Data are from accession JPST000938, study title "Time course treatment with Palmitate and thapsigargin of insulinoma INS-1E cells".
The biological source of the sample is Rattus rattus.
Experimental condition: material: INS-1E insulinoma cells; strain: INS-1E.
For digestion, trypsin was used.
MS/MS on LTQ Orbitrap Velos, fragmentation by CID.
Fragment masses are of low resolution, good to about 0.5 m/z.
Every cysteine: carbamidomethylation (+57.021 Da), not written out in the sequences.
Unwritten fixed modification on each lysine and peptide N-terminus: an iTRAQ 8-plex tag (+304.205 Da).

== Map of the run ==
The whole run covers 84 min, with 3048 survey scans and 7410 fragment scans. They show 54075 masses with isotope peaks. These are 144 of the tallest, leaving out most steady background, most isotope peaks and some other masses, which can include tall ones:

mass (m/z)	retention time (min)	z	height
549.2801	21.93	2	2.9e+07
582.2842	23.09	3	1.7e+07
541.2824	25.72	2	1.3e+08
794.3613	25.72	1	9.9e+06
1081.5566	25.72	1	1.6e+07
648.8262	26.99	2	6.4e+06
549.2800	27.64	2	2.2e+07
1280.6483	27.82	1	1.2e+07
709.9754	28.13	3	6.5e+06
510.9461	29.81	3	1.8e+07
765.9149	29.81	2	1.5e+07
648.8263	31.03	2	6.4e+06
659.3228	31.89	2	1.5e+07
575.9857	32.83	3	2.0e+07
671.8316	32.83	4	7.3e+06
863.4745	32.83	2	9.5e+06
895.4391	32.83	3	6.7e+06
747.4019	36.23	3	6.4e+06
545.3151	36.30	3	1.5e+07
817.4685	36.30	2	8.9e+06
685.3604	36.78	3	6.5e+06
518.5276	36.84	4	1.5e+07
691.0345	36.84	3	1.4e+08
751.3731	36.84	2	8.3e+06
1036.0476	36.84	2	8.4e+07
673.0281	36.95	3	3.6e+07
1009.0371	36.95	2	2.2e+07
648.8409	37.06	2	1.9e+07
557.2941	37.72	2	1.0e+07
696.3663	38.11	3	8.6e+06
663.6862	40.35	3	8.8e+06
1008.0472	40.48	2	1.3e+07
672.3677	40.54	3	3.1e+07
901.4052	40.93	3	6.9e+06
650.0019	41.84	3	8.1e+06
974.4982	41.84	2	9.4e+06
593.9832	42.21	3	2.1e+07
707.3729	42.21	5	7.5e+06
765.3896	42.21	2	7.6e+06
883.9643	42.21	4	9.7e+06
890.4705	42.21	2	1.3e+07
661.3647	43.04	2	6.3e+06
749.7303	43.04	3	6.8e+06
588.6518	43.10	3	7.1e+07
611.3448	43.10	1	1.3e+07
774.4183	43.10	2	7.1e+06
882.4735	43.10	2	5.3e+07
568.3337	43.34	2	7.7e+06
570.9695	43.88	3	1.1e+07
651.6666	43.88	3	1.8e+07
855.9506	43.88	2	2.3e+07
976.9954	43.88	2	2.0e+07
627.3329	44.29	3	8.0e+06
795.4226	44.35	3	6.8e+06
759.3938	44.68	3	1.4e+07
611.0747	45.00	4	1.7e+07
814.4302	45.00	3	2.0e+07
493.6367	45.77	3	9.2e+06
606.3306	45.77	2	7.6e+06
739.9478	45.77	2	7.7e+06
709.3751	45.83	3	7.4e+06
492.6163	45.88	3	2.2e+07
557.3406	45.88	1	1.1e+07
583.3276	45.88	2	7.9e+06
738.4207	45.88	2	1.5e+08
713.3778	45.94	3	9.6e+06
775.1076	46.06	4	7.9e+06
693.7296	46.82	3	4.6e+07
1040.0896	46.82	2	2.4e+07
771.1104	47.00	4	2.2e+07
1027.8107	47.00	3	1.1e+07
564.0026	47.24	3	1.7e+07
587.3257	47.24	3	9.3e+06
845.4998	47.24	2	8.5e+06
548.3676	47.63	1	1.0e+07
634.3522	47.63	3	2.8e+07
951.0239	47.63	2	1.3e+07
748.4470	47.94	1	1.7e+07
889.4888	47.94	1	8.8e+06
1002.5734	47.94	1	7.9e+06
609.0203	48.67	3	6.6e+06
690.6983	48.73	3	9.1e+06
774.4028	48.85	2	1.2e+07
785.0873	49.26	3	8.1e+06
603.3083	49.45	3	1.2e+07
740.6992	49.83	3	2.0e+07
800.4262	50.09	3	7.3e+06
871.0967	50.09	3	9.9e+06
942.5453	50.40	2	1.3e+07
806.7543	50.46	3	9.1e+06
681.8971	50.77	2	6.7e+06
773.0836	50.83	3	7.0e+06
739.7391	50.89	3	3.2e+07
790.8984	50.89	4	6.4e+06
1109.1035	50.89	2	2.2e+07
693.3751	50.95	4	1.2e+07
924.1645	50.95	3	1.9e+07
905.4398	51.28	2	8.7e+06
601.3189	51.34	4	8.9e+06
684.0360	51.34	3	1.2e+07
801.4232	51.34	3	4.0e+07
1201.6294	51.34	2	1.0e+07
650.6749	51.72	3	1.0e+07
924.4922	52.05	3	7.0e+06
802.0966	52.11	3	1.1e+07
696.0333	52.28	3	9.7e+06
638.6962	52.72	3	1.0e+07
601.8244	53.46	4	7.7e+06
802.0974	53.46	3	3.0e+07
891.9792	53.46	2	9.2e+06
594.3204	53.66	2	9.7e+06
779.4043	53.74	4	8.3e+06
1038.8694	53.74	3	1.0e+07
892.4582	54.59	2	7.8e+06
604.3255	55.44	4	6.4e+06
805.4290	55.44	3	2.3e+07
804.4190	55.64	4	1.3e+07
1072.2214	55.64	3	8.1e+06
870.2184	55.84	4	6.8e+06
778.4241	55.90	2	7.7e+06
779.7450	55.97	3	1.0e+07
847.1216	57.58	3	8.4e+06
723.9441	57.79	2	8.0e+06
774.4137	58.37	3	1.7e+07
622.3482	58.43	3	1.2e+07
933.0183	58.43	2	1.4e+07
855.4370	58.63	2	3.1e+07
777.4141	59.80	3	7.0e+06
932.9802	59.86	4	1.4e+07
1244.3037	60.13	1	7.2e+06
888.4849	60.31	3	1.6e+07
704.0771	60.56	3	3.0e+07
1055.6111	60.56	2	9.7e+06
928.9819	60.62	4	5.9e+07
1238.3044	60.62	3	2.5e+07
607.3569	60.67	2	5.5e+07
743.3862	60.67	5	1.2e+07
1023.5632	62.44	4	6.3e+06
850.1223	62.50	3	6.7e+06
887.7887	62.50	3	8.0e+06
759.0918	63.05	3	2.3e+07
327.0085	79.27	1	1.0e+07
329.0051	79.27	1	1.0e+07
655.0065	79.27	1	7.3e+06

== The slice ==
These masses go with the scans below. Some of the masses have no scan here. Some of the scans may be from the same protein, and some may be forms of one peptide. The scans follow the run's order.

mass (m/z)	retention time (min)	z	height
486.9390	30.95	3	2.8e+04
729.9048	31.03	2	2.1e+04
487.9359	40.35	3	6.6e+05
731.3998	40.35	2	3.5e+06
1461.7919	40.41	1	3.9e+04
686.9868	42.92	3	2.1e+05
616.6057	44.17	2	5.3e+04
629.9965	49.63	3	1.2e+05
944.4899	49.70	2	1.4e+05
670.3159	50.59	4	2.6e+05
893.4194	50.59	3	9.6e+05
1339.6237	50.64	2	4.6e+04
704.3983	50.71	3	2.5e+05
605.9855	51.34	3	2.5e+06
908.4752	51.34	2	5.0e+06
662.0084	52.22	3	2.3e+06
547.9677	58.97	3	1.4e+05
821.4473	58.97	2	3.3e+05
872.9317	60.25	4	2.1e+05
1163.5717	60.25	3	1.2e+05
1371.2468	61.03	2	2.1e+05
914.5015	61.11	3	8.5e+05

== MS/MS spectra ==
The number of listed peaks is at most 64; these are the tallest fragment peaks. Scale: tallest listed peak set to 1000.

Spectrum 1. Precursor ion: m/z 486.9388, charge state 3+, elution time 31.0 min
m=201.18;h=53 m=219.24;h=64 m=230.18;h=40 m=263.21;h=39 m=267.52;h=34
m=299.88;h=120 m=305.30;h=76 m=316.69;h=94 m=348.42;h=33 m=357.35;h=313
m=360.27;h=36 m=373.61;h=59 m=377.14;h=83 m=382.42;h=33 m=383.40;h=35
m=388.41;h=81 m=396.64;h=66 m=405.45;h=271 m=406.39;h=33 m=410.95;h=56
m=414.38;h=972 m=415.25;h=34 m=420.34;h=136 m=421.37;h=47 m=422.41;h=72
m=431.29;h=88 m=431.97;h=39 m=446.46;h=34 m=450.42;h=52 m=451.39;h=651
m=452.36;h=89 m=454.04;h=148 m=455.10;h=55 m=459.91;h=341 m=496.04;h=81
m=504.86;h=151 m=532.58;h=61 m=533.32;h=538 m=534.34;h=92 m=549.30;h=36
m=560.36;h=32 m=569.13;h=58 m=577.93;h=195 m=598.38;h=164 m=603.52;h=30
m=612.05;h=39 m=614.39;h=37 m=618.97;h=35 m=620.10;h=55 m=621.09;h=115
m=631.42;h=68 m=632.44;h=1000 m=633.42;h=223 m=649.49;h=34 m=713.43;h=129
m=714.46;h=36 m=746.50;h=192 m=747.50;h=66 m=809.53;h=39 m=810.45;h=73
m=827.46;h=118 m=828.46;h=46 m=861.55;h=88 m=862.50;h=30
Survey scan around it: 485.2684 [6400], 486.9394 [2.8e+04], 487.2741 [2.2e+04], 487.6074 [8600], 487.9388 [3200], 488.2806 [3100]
Ranked matches:
- DLVNDM[Oxidation]K (0.99)
Ions assigned: 299.88: y2²⁺; 357.35: y3²⁺; 405.45: y4-H2O²⁺; 414.38: y4²⁺; 420.34: b1; 421.37: b1 13C; 431.29: b5²⁺; 451.39: y1; 452.36: y1 13C; 496.04: b6-H2O²⁺; 504.86: b6²⁺; 533.32: b2; 534.34: b2 13C; 598.38: y2; 614.39: b3-H2O; 632.44: b3; 633.42: b3 13C; 713.43: y3; 714.46: y3 13C; 746.50: b4; 747.50: b4 13C; 827.46: y4; 828.46: y4 13C; 861.55: b5; 862.50: b5 13C

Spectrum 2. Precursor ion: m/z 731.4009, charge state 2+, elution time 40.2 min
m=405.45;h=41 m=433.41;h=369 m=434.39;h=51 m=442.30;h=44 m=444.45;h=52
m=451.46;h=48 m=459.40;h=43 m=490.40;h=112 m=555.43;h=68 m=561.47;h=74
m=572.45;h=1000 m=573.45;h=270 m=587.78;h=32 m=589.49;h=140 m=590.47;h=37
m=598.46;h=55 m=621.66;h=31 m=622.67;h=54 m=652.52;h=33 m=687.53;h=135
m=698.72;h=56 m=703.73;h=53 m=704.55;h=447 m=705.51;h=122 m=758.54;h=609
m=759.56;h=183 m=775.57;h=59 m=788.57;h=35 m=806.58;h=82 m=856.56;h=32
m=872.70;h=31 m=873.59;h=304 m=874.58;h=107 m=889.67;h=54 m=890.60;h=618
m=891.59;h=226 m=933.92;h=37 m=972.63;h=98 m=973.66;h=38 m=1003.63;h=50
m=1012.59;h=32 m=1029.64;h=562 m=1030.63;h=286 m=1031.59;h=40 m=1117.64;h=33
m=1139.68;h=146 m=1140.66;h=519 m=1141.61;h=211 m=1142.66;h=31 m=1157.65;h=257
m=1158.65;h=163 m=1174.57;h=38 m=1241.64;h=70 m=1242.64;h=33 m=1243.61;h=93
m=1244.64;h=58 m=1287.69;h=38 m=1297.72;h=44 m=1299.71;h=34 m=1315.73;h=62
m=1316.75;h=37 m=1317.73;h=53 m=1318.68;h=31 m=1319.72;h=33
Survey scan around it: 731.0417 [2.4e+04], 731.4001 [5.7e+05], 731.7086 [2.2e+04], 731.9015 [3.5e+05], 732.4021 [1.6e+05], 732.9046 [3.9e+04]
Ranked matches:
- QGVDADINGLR (0.99)
Ions assigned: 405.45: a1; 433.41: b1; 434.39: b1 13C; 442.30: y4-NH3; 459.40: y4; 490.40: b2; 555.43: y5-NH3; 561.47: a3; 572.45: y5; 573.45: y5 13C; 589.49: b3; 590.47: b3 13C; 687.53: y6; 704.55: b4; 705.51: b4 13C; 758.54: y7; 759.56: y7 13C; 775.57: b5; 856.56: y8-NH3; 872.70: b6-H2O; 873.59: y8; 874.58: y8 13C; 890.60: b6; 891.59: b6 13C; 972.63: y9; 973.66: y9 13C; 1003.63: b7; 1012.59: y10-NH3; 1029.64: y10; 1030.63: y10 13C; 1117.64: b8; 1157.65: b9-NH3; 1158.65: b9-NH3 13C; 1174.57: b9; 1287.69: b10

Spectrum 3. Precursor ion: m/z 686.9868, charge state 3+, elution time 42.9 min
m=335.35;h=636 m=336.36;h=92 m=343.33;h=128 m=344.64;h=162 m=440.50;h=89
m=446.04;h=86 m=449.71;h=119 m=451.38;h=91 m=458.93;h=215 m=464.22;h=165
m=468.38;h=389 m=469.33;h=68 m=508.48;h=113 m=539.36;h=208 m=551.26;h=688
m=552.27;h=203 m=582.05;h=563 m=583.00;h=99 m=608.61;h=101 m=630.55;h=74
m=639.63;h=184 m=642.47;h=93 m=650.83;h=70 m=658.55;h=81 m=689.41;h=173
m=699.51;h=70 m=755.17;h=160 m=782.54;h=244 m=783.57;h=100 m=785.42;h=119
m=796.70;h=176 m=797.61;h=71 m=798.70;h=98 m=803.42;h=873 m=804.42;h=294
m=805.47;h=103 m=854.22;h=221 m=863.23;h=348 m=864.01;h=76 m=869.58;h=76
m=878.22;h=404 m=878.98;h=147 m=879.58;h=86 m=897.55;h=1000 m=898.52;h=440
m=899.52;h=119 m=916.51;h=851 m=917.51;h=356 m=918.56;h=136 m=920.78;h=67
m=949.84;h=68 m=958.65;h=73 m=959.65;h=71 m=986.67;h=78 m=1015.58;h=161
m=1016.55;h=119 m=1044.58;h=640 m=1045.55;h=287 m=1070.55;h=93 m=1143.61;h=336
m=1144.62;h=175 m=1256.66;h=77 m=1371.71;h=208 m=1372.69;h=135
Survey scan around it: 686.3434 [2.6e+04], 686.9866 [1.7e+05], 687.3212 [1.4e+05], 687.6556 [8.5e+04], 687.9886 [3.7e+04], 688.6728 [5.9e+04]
Ranked matches:
- YAQDDFVLDHSECR (0.99)
Ions assigned: 335.35: y2; 458.93: y7²⁺; 464.22: y3; 468.38: b1; 469.33: b1 13C; 508.48: y8²⁺; 539.36: b2; 551.26: y4; 552.27: y4 13C; 582.05: y9²⁺; 630.55: y10-H2O²⁺; 639.63: y10²⁺; 755.17: b10²⁺; 782.54: b4; 783.57: b4 13C; 785.42: y6-H2O; 796.70: y13²⁺; 798.70: b11²⁺; 803.42: y6; 804.42: y6 13C; 854.22: b12-H2O²⁺; 863.23: b12²⁺; 869.58: a5; 879.58: b5-H2O; 897.55: b5; 898.52: b5 13C; 916.51: y7; 917.51: y7 13C; 1015.58: y8; 1016.55: y8 13C; 1044.58: b6; 1045.55: b6 13C; 1143.61: b7; 1144.62: b7 13C; 1256.66: b8; 1371.71: b9; 1372.69: b9 13C

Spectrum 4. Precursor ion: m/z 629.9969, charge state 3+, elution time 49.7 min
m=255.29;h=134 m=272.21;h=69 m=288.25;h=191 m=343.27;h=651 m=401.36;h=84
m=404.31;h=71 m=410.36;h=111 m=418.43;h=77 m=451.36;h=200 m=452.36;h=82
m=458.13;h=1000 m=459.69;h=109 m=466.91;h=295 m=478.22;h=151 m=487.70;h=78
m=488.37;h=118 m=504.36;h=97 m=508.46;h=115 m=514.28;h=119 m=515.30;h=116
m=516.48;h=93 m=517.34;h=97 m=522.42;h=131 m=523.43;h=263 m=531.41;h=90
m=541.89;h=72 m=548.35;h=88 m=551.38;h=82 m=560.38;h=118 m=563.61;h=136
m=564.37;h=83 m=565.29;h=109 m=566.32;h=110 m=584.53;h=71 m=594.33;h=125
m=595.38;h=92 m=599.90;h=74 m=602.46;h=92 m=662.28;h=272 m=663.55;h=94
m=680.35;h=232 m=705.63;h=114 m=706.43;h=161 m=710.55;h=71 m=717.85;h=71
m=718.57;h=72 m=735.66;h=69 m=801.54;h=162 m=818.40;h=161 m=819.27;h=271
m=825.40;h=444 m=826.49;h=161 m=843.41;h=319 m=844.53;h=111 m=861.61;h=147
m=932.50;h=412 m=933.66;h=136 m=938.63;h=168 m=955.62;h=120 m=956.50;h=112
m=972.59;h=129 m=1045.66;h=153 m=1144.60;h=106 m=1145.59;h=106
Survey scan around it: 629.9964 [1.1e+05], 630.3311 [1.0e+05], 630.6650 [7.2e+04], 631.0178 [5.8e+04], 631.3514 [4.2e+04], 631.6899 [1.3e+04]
Ranked matches:
- AQVDTLLYDSPGAHP (0.99)
Ions assigned: 478.22: y5; 504.36: b2; 514.28: b7-H2O²⁺; 523.43: b7²⁺; 565.29: y6; 662.28: b9²⁺ or y7-H2O; 680.35: y7; 718.57: b4; 818.40: b13²⁺; 843.41: y8; 844.53: y8 13C; 932.50: b6; 933.66: b6 13C; 1045.66: b7

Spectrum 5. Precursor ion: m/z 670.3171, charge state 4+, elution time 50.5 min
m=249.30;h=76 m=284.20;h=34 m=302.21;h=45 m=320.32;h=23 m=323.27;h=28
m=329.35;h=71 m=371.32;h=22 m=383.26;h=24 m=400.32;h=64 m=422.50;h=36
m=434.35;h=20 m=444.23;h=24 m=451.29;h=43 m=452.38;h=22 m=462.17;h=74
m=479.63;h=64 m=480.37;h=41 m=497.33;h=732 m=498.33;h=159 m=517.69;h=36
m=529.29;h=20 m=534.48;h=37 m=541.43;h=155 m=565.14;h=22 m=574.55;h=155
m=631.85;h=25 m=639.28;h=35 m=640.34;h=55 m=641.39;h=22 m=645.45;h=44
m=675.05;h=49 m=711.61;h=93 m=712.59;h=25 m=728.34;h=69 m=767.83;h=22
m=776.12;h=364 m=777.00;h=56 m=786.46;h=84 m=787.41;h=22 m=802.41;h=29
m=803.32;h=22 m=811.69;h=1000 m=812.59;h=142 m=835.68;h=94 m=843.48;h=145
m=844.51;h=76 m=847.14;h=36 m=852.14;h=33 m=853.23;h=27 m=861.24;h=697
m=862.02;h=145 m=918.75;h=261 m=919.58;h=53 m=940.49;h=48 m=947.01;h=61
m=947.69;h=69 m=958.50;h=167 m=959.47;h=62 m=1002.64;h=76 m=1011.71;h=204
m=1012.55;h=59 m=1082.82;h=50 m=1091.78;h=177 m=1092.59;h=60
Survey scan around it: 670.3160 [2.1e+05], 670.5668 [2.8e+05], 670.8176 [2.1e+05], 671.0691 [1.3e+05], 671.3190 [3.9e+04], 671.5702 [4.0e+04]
Ranked matches:
- VTAVDW[Dioxidation]HFEEAVDGECPPQR (0.80)
Ions assigned: 400.32: y3; 497.33: y4; 498.33: y4 13C; 711.61: b9²⁺; 776.12: b10²⁺; 786.46: y6; 787.41: y6 13C; 811.69: b11²⁺; 843.48: y7; 844.51: y7 13C; 861.24: b12²⁺; 918.75: b13²⁺; 940.49: y8-H2O; 947.01: b14²⁺; 958.50: y8; 959.47: y8 13C; 1011.71: b15²⁺; 1091.78: b16²⁺

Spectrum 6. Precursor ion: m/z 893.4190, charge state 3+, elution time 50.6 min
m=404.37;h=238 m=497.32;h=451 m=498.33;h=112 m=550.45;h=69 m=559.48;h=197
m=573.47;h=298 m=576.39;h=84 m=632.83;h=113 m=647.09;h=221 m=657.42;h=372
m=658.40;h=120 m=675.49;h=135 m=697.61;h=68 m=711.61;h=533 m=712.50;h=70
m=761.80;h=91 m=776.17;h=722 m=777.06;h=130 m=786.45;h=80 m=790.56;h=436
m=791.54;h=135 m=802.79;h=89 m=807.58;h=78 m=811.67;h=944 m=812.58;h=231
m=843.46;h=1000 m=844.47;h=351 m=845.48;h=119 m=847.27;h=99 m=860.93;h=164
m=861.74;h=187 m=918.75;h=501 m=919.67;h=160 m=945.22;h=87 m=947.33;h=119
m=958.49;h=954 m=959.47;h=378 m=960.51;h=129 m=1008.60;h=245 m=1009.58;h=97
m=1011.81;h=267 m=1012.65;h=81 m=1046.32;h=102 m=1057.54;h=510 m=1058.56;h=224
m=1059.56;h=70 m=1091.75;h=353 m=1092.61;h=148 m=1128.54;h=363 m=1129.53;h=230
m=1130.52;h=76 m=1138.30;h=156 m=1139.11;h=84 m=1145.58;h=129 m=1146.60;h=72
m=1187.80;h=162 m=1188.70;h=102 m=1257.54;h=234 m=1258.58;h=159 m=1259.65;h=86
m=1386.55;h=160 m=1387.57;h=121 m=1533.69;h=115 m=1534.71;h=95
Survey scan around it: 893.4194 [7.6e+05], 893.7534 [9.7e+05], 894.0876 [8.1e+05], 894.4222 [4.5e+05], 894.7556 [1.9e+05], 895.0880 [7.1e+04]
Ranked matches:
- VTAVDW[Dioxidation]HFEEAVDGECPPQR (0.90)
Ions assigned: 404.37: b1; 497.32: y4; 498.33: y4 13C; 573.47: b7²⁺; 576.39: b3; 647.09: b8²⁺; 657.42: y5; 658.40: y5 13C; 675.49: b4; 711.61: b9²⁺; 776.17: b10²⁺; 786.45: y6; 790.56: b5; 791.54: b5 13C; 811.67: b11²⁺; 843.46: y7; 844.47: y7 13C; 860.93: b12²⁺; 918.75: b13²⁺; 945.22: y15²⁺; 947.33: b14²⁺; 958.49: y8; 959.47: y8 13C; 1008.60: b6; 1009.58: b6 13C; 1011.81: b15²⁺; 1057.54: y9; 1058.56: y9 13C; 1091.75: b16²⁺; 1128.54: y10; 1129.53: y10 13C; 1138.30: y19²⁺; 1145.58: b7; 1146.60: b7 13C; 1257.54: y11; 1258.58: y11 13C; 1386.55: y12; 1387.57: y12 13C; 1533.69: y13; 1534.71: y13 13C

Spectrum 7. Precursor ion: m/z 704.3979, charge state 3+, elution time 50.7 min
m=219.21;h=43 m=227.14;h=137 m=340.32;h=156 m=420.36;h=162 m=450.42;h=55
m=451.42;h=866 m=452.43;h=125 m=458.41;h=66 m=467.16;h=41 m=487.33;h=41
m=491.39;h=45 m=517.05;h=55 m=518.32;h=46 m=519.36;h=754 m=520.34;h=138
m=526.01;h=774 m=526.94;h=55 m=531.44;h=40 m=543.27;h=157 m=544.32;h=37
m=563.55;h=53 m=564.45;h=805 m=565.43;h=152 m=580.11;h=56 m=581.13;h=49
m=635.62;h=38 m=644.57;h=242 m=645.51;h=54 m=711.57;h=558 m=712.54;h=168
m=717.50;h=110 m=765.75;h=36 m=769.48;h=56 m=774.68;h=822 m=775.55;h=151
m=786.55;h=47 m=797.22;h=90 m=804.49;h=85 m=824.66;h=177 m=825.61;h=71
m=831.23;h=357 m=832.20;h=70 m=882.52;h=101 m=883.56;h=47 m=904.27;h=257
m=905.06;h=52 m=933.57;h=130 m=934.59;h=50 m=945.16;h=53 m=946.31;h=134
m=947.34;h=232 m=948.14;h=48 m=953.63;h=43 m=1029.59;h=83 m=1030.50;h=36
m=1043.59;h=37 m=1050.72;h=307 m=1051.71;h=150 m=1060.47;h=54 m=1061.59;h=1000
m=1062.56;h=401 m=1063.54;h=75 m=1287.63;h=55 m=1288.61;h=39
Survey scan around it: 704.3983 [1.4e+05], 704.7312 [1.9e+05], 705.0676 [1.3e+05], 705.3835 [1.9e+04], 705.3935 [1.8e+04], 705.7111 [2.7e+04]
Ranked matches:
- DVPTSEQPELFLK (0.99)
Ions assigned: 420.36: b1; 451.42: y1; 452.43: y1 13C; 458.41: b6-H2O²⁺; 491.39: a2; 517.05: y6-H2O²⁺; 519.36: b2; 520.34: b2 13C; 526.01: y6²⁺; 531.44: b7²⁺; 564.45: y2; 565.43: y2 13C; 580.11: b8²⁺; 644.57: b9²⁺; 711.57: y3; 712.54: y3 13C; 717.50: b4; 774.68: b11²⁺; 786.55: b5-H2O; 797.22: y11²⁺; 804.49: b5; 824.66: y4; 825.61: y4 13C; 831.23: b12²⁺; 933.57: b6; 934.59: b6 13C; 953.63: y5; 1043.59: b7-H2O; 1050.72: y6; 1051.71: y6 13C; 1061.59: b7; 1062.56: b7 13C; 1287.63: b9; 1288.61: b9 13C

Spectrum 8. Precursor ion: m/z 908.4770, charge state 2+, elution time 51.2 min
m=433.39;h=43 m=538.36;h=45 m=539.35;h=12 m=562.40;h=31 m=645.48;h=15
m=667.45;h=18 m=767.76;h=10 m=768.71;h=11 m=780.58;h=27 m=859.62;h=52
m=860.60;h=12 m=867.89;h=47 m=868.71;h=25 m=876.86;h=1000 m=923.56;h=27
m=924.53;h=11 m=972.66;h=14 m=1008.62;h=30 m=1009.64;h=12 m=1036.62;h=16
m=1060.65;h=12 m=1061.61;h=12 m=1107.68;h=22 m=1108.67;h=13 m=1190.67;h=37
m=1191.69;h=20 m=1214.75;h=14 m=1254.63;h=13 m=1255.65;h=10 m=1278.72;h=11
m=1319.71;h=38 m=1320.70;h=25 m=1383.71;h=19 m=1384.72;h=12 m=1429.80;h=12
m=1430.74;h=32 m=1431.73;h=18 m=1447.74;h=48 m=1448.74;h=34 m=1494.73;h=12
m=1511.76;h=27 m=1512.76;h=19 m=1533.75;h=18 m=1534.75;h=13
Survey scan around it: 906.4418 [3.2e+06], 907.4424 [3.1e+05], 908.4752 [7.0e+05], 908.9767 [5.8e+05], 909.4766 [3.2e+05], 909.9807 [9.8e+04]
Ranked matches:
- QEM[Oxidation]VDIIETVYR (0.99)
Ions assigned: 433.39: b1; 538.36: y4; 539.35: y4 13C; 562.40: b2; 667.45: y5; 923.56: b5; 924.53: b5 13C; 1036.62: b6; 1107.68: y9; 1108.67: y9 13C; 1278.72: b8

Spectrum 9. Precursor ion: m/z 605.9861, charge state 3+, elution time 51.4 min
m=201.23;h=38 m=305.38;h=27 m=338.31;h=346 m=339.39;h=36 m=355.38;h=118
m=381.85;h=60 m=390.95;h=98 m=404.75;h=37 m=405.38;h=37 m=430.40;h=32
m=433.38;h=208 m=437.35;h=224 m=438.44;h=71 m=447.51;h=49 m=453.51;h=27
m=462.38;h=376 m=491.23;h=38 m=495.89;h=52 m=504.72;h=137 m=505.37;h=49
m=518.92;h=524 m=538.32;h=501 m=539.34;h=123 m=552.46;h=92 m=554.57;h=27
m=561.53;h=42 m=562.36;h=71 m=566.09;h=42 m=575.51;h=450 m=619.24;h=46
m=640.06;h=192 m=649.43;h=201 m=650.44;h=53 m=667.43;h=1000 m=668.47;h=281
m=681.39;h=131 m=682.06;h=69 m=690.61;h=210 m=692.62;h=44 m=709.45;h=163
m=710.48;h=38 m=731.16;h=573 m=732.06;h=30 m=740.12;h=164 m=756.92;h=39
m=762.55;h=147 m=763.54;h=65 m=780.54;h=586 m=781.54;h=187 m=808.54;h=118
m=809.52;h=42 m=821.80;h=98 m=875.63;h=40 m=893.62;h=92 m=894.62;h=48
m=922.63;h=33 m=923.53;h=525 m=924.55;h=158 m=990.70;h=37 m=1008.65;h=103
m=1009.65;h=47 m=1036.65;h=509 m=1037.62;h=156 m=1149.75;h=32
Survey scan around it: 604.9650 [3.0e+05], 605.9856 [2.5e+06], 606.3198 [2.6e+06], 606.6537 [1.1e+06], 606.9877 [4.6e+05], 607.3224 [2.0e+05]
Same neutral mass as scan 8, in a different charge state and at about the same time. The peaks in common include scan 8's b1, b2, b5, b6, y4 and y5.
Ranked matches:
- QEM[Oxidation]VDIIETVYR (0.99)
Ions assigned: 338.31: y2; 355.38: b3²⁺; 381.85: y6-H2O²⁺; 390.95: y6²⁺; 405.38: a1; 433.38: b1; 437.35: y3; 447.51: y7²⁺; 462.38: b5²⁺; 495.89: y8-H2O²⁺; 504.72: y8²⁺; 518.92: b6²⁺; 538.32: y4; 539.34: y4 13C; 554.57: y9²⁺; 562.36: b2; 575.51: b7²⁺; 640.06: b8²⁺; 649.43: y5-H2O; 667.43: y5; 668.47: y5 13C; 681.39: a3 or b9-H2O²⁺; 690.61: b9²⁺; 692.62: y11²⁺; 709.45: b3; 710.48: b3 13C; 731.16: b10-H2O²⁺; 740.12: b10²⁺; 762.55: y6-H2O; 763.54: y6-H2O 13C; 780.54: y6; 781.54: y6 13C; 808.54: b4; 809.52: b4 13C; 821.80: b11²⁺; 875.63: y7-H2O; 893.62: y7; 894.62: y7 13C; 923.53: b5; 924.55: b5 13C; 1008.65: y8; 1009.65: y8 13C; 1036.65: b6; 1037.62: b6 13C; 1149.75: b7

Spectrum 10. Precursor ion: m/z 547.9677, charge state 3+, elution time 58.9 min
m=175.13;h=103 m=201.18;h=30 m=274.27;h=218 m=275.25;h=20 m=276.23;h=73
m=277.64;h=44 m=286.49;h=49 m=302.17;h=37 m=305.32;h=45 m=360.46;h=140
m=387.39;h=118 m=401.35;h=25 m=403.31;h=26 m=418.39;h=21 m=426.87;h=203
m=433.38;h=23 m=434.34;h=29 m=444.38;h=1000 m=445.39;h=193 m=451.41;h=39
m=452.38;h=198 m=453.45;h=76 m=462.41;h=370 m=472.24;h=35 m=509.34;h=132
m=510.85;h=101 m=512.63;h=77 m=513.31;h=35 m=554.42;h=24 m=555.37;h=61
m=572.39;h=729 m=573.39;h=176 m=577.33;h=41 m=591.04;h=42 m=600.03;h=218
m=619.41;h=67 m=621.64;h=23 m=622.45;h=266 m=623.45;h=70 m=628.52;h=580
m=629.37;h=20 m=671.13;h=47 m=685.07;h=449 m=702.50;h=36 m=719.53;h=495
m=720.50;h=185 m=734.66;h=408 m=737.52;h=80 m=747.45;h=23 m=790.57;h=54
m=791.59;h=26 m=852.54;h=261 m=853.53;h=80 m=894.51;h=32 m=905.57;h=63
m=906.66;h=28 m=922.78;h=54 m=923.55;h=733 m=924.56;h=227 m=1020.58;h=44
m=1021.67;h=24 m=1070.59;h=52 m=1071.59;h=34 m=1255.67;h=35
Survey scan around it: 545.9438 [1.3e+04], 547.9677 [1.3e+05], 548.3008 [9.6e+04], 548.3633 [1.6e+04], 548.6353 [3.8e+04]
Ranked matches:
- FGIDDAFQGLVR (0.99)
Ions assigned: 175.13: y1; 274.27: y2; 360.46: y6²⁺; 387.39: y3; 426.87: b5²⁺; 444.38: y4; 445.39: y4 13C; 452.38: b1; 462.41: b6²⁺; 509.34: b2; 510.85: y9²⁺; 554.42: y5-H2O; 555.37: y5-NH3; 572.39: y5; 573.39: y5 13C; 600.03: b8²⁺; 619.41: b9-H2O²⁺; 622.45: b3; 623.45: b3 13C; 628.52: b9²⁺; 685.07: b10²⁺; 702.50: y6-NH3; 719.53: y6; 720.50: y6 13C; 734.66: b11²⁺; 737.52: b4; 790.57: y7; 791.59: y7 13C; 852.54: b5; 853.53: b5 13C; 923.55: b6; 924.56: b6 13C; 1020.58: y9; 1021.67: y9 13C; 1070.59: b7; 1071.59: b7 13C; 1255.67: b9

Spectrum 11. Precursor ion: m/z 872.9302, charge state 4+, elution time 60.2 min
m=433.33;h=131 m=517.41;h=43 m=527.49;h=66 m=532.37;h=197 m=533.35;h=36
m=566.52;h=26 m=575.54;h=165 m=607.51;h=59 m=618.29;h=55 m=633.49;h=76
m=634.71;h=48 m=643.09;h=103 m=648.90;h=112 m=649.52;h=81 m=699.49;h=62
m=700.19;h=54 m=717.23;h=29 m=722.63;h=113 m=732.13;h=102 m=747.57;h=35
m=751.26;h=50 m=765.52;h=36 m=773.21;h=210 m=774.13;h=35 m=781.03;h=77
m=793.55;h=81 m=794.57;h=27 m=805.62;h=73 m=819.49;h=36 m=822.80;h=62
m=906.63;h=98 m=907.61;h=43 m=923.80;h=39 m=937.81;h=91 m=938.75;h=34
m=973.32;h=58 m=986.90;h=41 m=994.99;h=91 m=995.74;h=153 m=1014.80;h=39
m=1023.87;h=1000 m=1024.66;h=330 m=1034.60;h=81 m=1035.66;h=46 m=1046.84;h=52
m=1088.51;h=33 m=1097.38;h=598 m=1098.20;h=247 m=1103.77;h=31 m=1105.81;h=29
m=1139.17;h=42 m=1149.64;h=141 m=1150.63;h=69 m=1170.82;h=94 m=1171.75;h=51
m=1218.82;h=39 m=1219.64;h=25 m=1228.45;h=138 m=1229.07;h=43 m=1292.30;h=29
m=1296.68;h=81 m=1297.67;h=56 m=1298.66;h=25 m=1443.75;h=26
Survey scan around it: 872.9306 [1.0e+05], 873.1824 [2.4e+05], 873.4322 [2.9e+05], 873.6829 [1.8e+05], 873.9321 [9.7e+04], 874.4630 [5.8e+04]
Ranked matches:
- QVTCLQDFFGDDDVFIACGPEKYR (0.99)
Ions assigned: 433.33: b1; 527.49: y6²⁺; 532.37: b2; 533.35: b2 13C; 575.54: b7²⁺; 607.51: y7²⁺; 633.49: b3; 643.09: y8²⁺; 648.90: b8²⁺; 699.49: y9²⁺; 722.63: b9²⁺; 732.13: y16³⁺; 773.21: y10²⁺; 793.55: b4; 794.57: b4 13C; 906.63: b5; 907.61: b5 13C; 937.81: y13²⁺; 994.99: y14²⁺; 1023.87: y15²⁺; 1034.60: b6; 1097.38: y16²⁺; 1149.64: b7; 1150.63: b7 13C; 1170.82: y17²⁺; 1228.45: y18²⁺; 1292.30: y19²⁺; 1296.68: b8; 1297.67: b8 13C; 1443.75: b9

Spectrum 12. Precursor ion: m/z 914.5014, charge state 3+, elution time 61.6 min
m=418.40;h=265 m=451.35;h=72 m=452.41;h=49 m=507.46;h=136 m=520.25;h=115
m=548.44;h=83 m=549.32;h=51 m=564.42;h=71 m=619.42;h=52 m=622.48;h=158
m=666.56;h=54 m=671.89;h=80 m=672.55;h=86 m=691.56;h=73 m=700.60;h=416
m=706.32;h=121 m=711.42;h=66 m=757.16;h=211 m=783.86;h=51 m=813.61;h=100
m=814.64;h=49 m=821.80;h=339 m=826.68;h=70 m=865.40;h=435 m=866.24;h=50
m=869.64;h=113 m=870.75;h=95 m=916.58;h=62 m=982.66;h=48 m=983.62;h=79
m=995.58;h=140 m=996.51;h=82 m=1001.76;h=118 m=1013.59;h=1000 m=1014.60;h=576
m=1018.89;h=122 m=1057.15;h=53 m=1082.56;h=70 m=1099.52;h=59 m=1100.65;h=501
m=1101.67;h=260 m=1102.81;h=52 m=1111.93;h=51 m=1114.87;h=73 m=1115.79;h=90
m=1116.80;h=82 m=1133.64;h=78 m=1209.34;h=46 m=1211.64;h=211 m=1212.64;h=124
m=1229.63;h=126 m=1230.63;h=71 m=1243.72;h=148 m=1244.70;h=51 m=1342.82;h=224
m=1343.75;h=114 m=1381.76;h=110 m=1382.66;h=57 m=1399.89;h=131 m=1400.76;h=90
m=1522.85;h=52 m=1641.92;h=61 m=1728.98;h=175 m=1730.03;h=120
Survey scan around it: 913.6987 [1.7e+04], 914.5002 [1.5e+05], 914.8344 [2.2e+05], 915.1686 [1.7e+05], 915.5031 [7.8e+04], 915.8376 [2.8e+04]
Ranked matches:
- IGPLQSTLEVGLESPPLSVSEER (0.99)
Ions assigned: 418.40: b1; 507.46: y9²⁺; 520.25: y4; 619.42: y5; 622.48: b9²⁺; 671.89: y12²⁺; 700.60: y13²⁺ or b11²⁺; 706.32: y6; 757.16: b12²⁺; 813.61: b5; 821.80: b13²⁺; 865.40: b14²⁺; 916.58: y8; 983.62: b7-H2O; 995.58: y9-H2O; 996.51: y9-H2O 13C; 1001.76: b7; 1013.59: y9; 1014.60: y9 13C; 1018.89: b17²⁺; 1082.56: y10-H2O; 1100.65: y10; 1101.67: y10 13C; 1111.93: b19²⁺; 1114.87: b8; 1211.64: y11-H2O; 1212.64: y11-H2O 13C; 1229.63: y11; 1230.63: y11 13C; 1243.72: b9; 1244.70: b9 13C; 1342.82: b10 or y12; 1381.76: y13-H2O; 1382.66: y13-H2O 13C; 1399.89: b11; 1400.76: b11 13C; 1641.92: b13; 1728.98: b14; 1730.03: b14 13C

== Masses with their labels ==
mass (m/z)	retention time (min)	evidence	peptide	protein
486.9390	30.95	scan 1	DLVNDM[Oxidation]K	Anxa5
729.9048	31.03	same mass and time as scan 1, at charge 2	DLVNDM[Oxidation]K	Anxa5
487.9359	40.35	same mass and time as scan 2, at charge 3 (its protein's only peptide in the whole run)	QGVDADINGLR	KRT9 of Homo sapiens (or a close relative), a contaminant (rests on one peptide)
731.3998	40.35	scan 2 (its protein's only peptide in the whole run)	QGVDADINGLR	KRT9 of Homo sapiens (or a close relative), a contaminant (rests on one peptide)
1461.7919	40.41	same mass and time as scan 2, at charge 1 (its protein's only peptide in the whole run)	QGVDADINGLR	KRT9 of Homo sapiens (or a close relative), a contaminant (rests on one peptide)
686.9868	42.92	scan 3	YAQDDFVLDHSECR	Dclk2
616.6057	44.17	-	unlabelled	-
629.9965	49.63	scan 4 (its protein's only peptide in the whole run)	AQVDTLLYDSPGAHP	Spata2L (rests on one peptide)
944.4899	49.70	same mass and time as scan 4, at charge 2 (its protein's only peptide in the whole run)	AQVDTLLYDSPGAHP	Spata2L (rests on one peptide)
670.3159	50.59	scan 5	VTAVDW[Dioxidation]HFEEAVDGECPPQR (uncertain)	Cad, if the peptide is right
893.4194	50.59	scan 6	VTAVDW[Dioxidation]HFEEAVDGECPPQR	Cad
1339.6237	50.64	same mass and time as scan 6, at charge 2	VTAVDW[Dioxidation]HFEEAVDGECPPQR	Cad
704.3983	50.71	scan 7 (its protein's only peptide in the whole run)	DVPTSEQPELFLK	Ppp2r5e (rests on one peptide)
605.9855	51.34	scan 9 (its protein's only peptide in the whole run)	QEM[Oxidation]VDIIETVYR	Txnl4a (rests on one peptide)
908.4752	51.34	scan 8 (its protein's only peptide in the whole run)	QEM[Oxidation]VDIIETVYR	Txnl4a (rests on one peptide)
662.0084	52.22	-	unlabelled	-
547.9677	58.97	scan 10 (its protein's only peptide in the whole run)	FGIDDAFQGLVR	Rit2 (rests on one peptide)
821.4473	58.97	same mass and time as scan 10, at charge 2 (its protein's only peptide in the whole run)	FGIDDAFQGLVR	Rit2 (rests on one peptide)
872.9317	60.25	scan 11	QVTCLQDFFGDDDVFIACGPEKYR	Dclk2
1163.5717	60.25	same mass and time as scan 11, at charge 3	QVTCLQDFFGDDDVFIACGPEKYR	Dclk2
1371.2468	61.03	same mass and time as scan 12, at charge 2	IGPLQSTLEVGLESPPLSVSEER	Ube3c
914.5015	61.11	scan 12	IGPLQSTLEVGLESPPLSVSEER	Ube3c

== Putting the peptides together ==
- Scans 3 and 11: 2 peptides of Serine/threonine-protein kinase DCLK2 (Dclk2, Q5MPA9, Rattus norvegicus). These scans cover residues 251-288 of its 767 residues.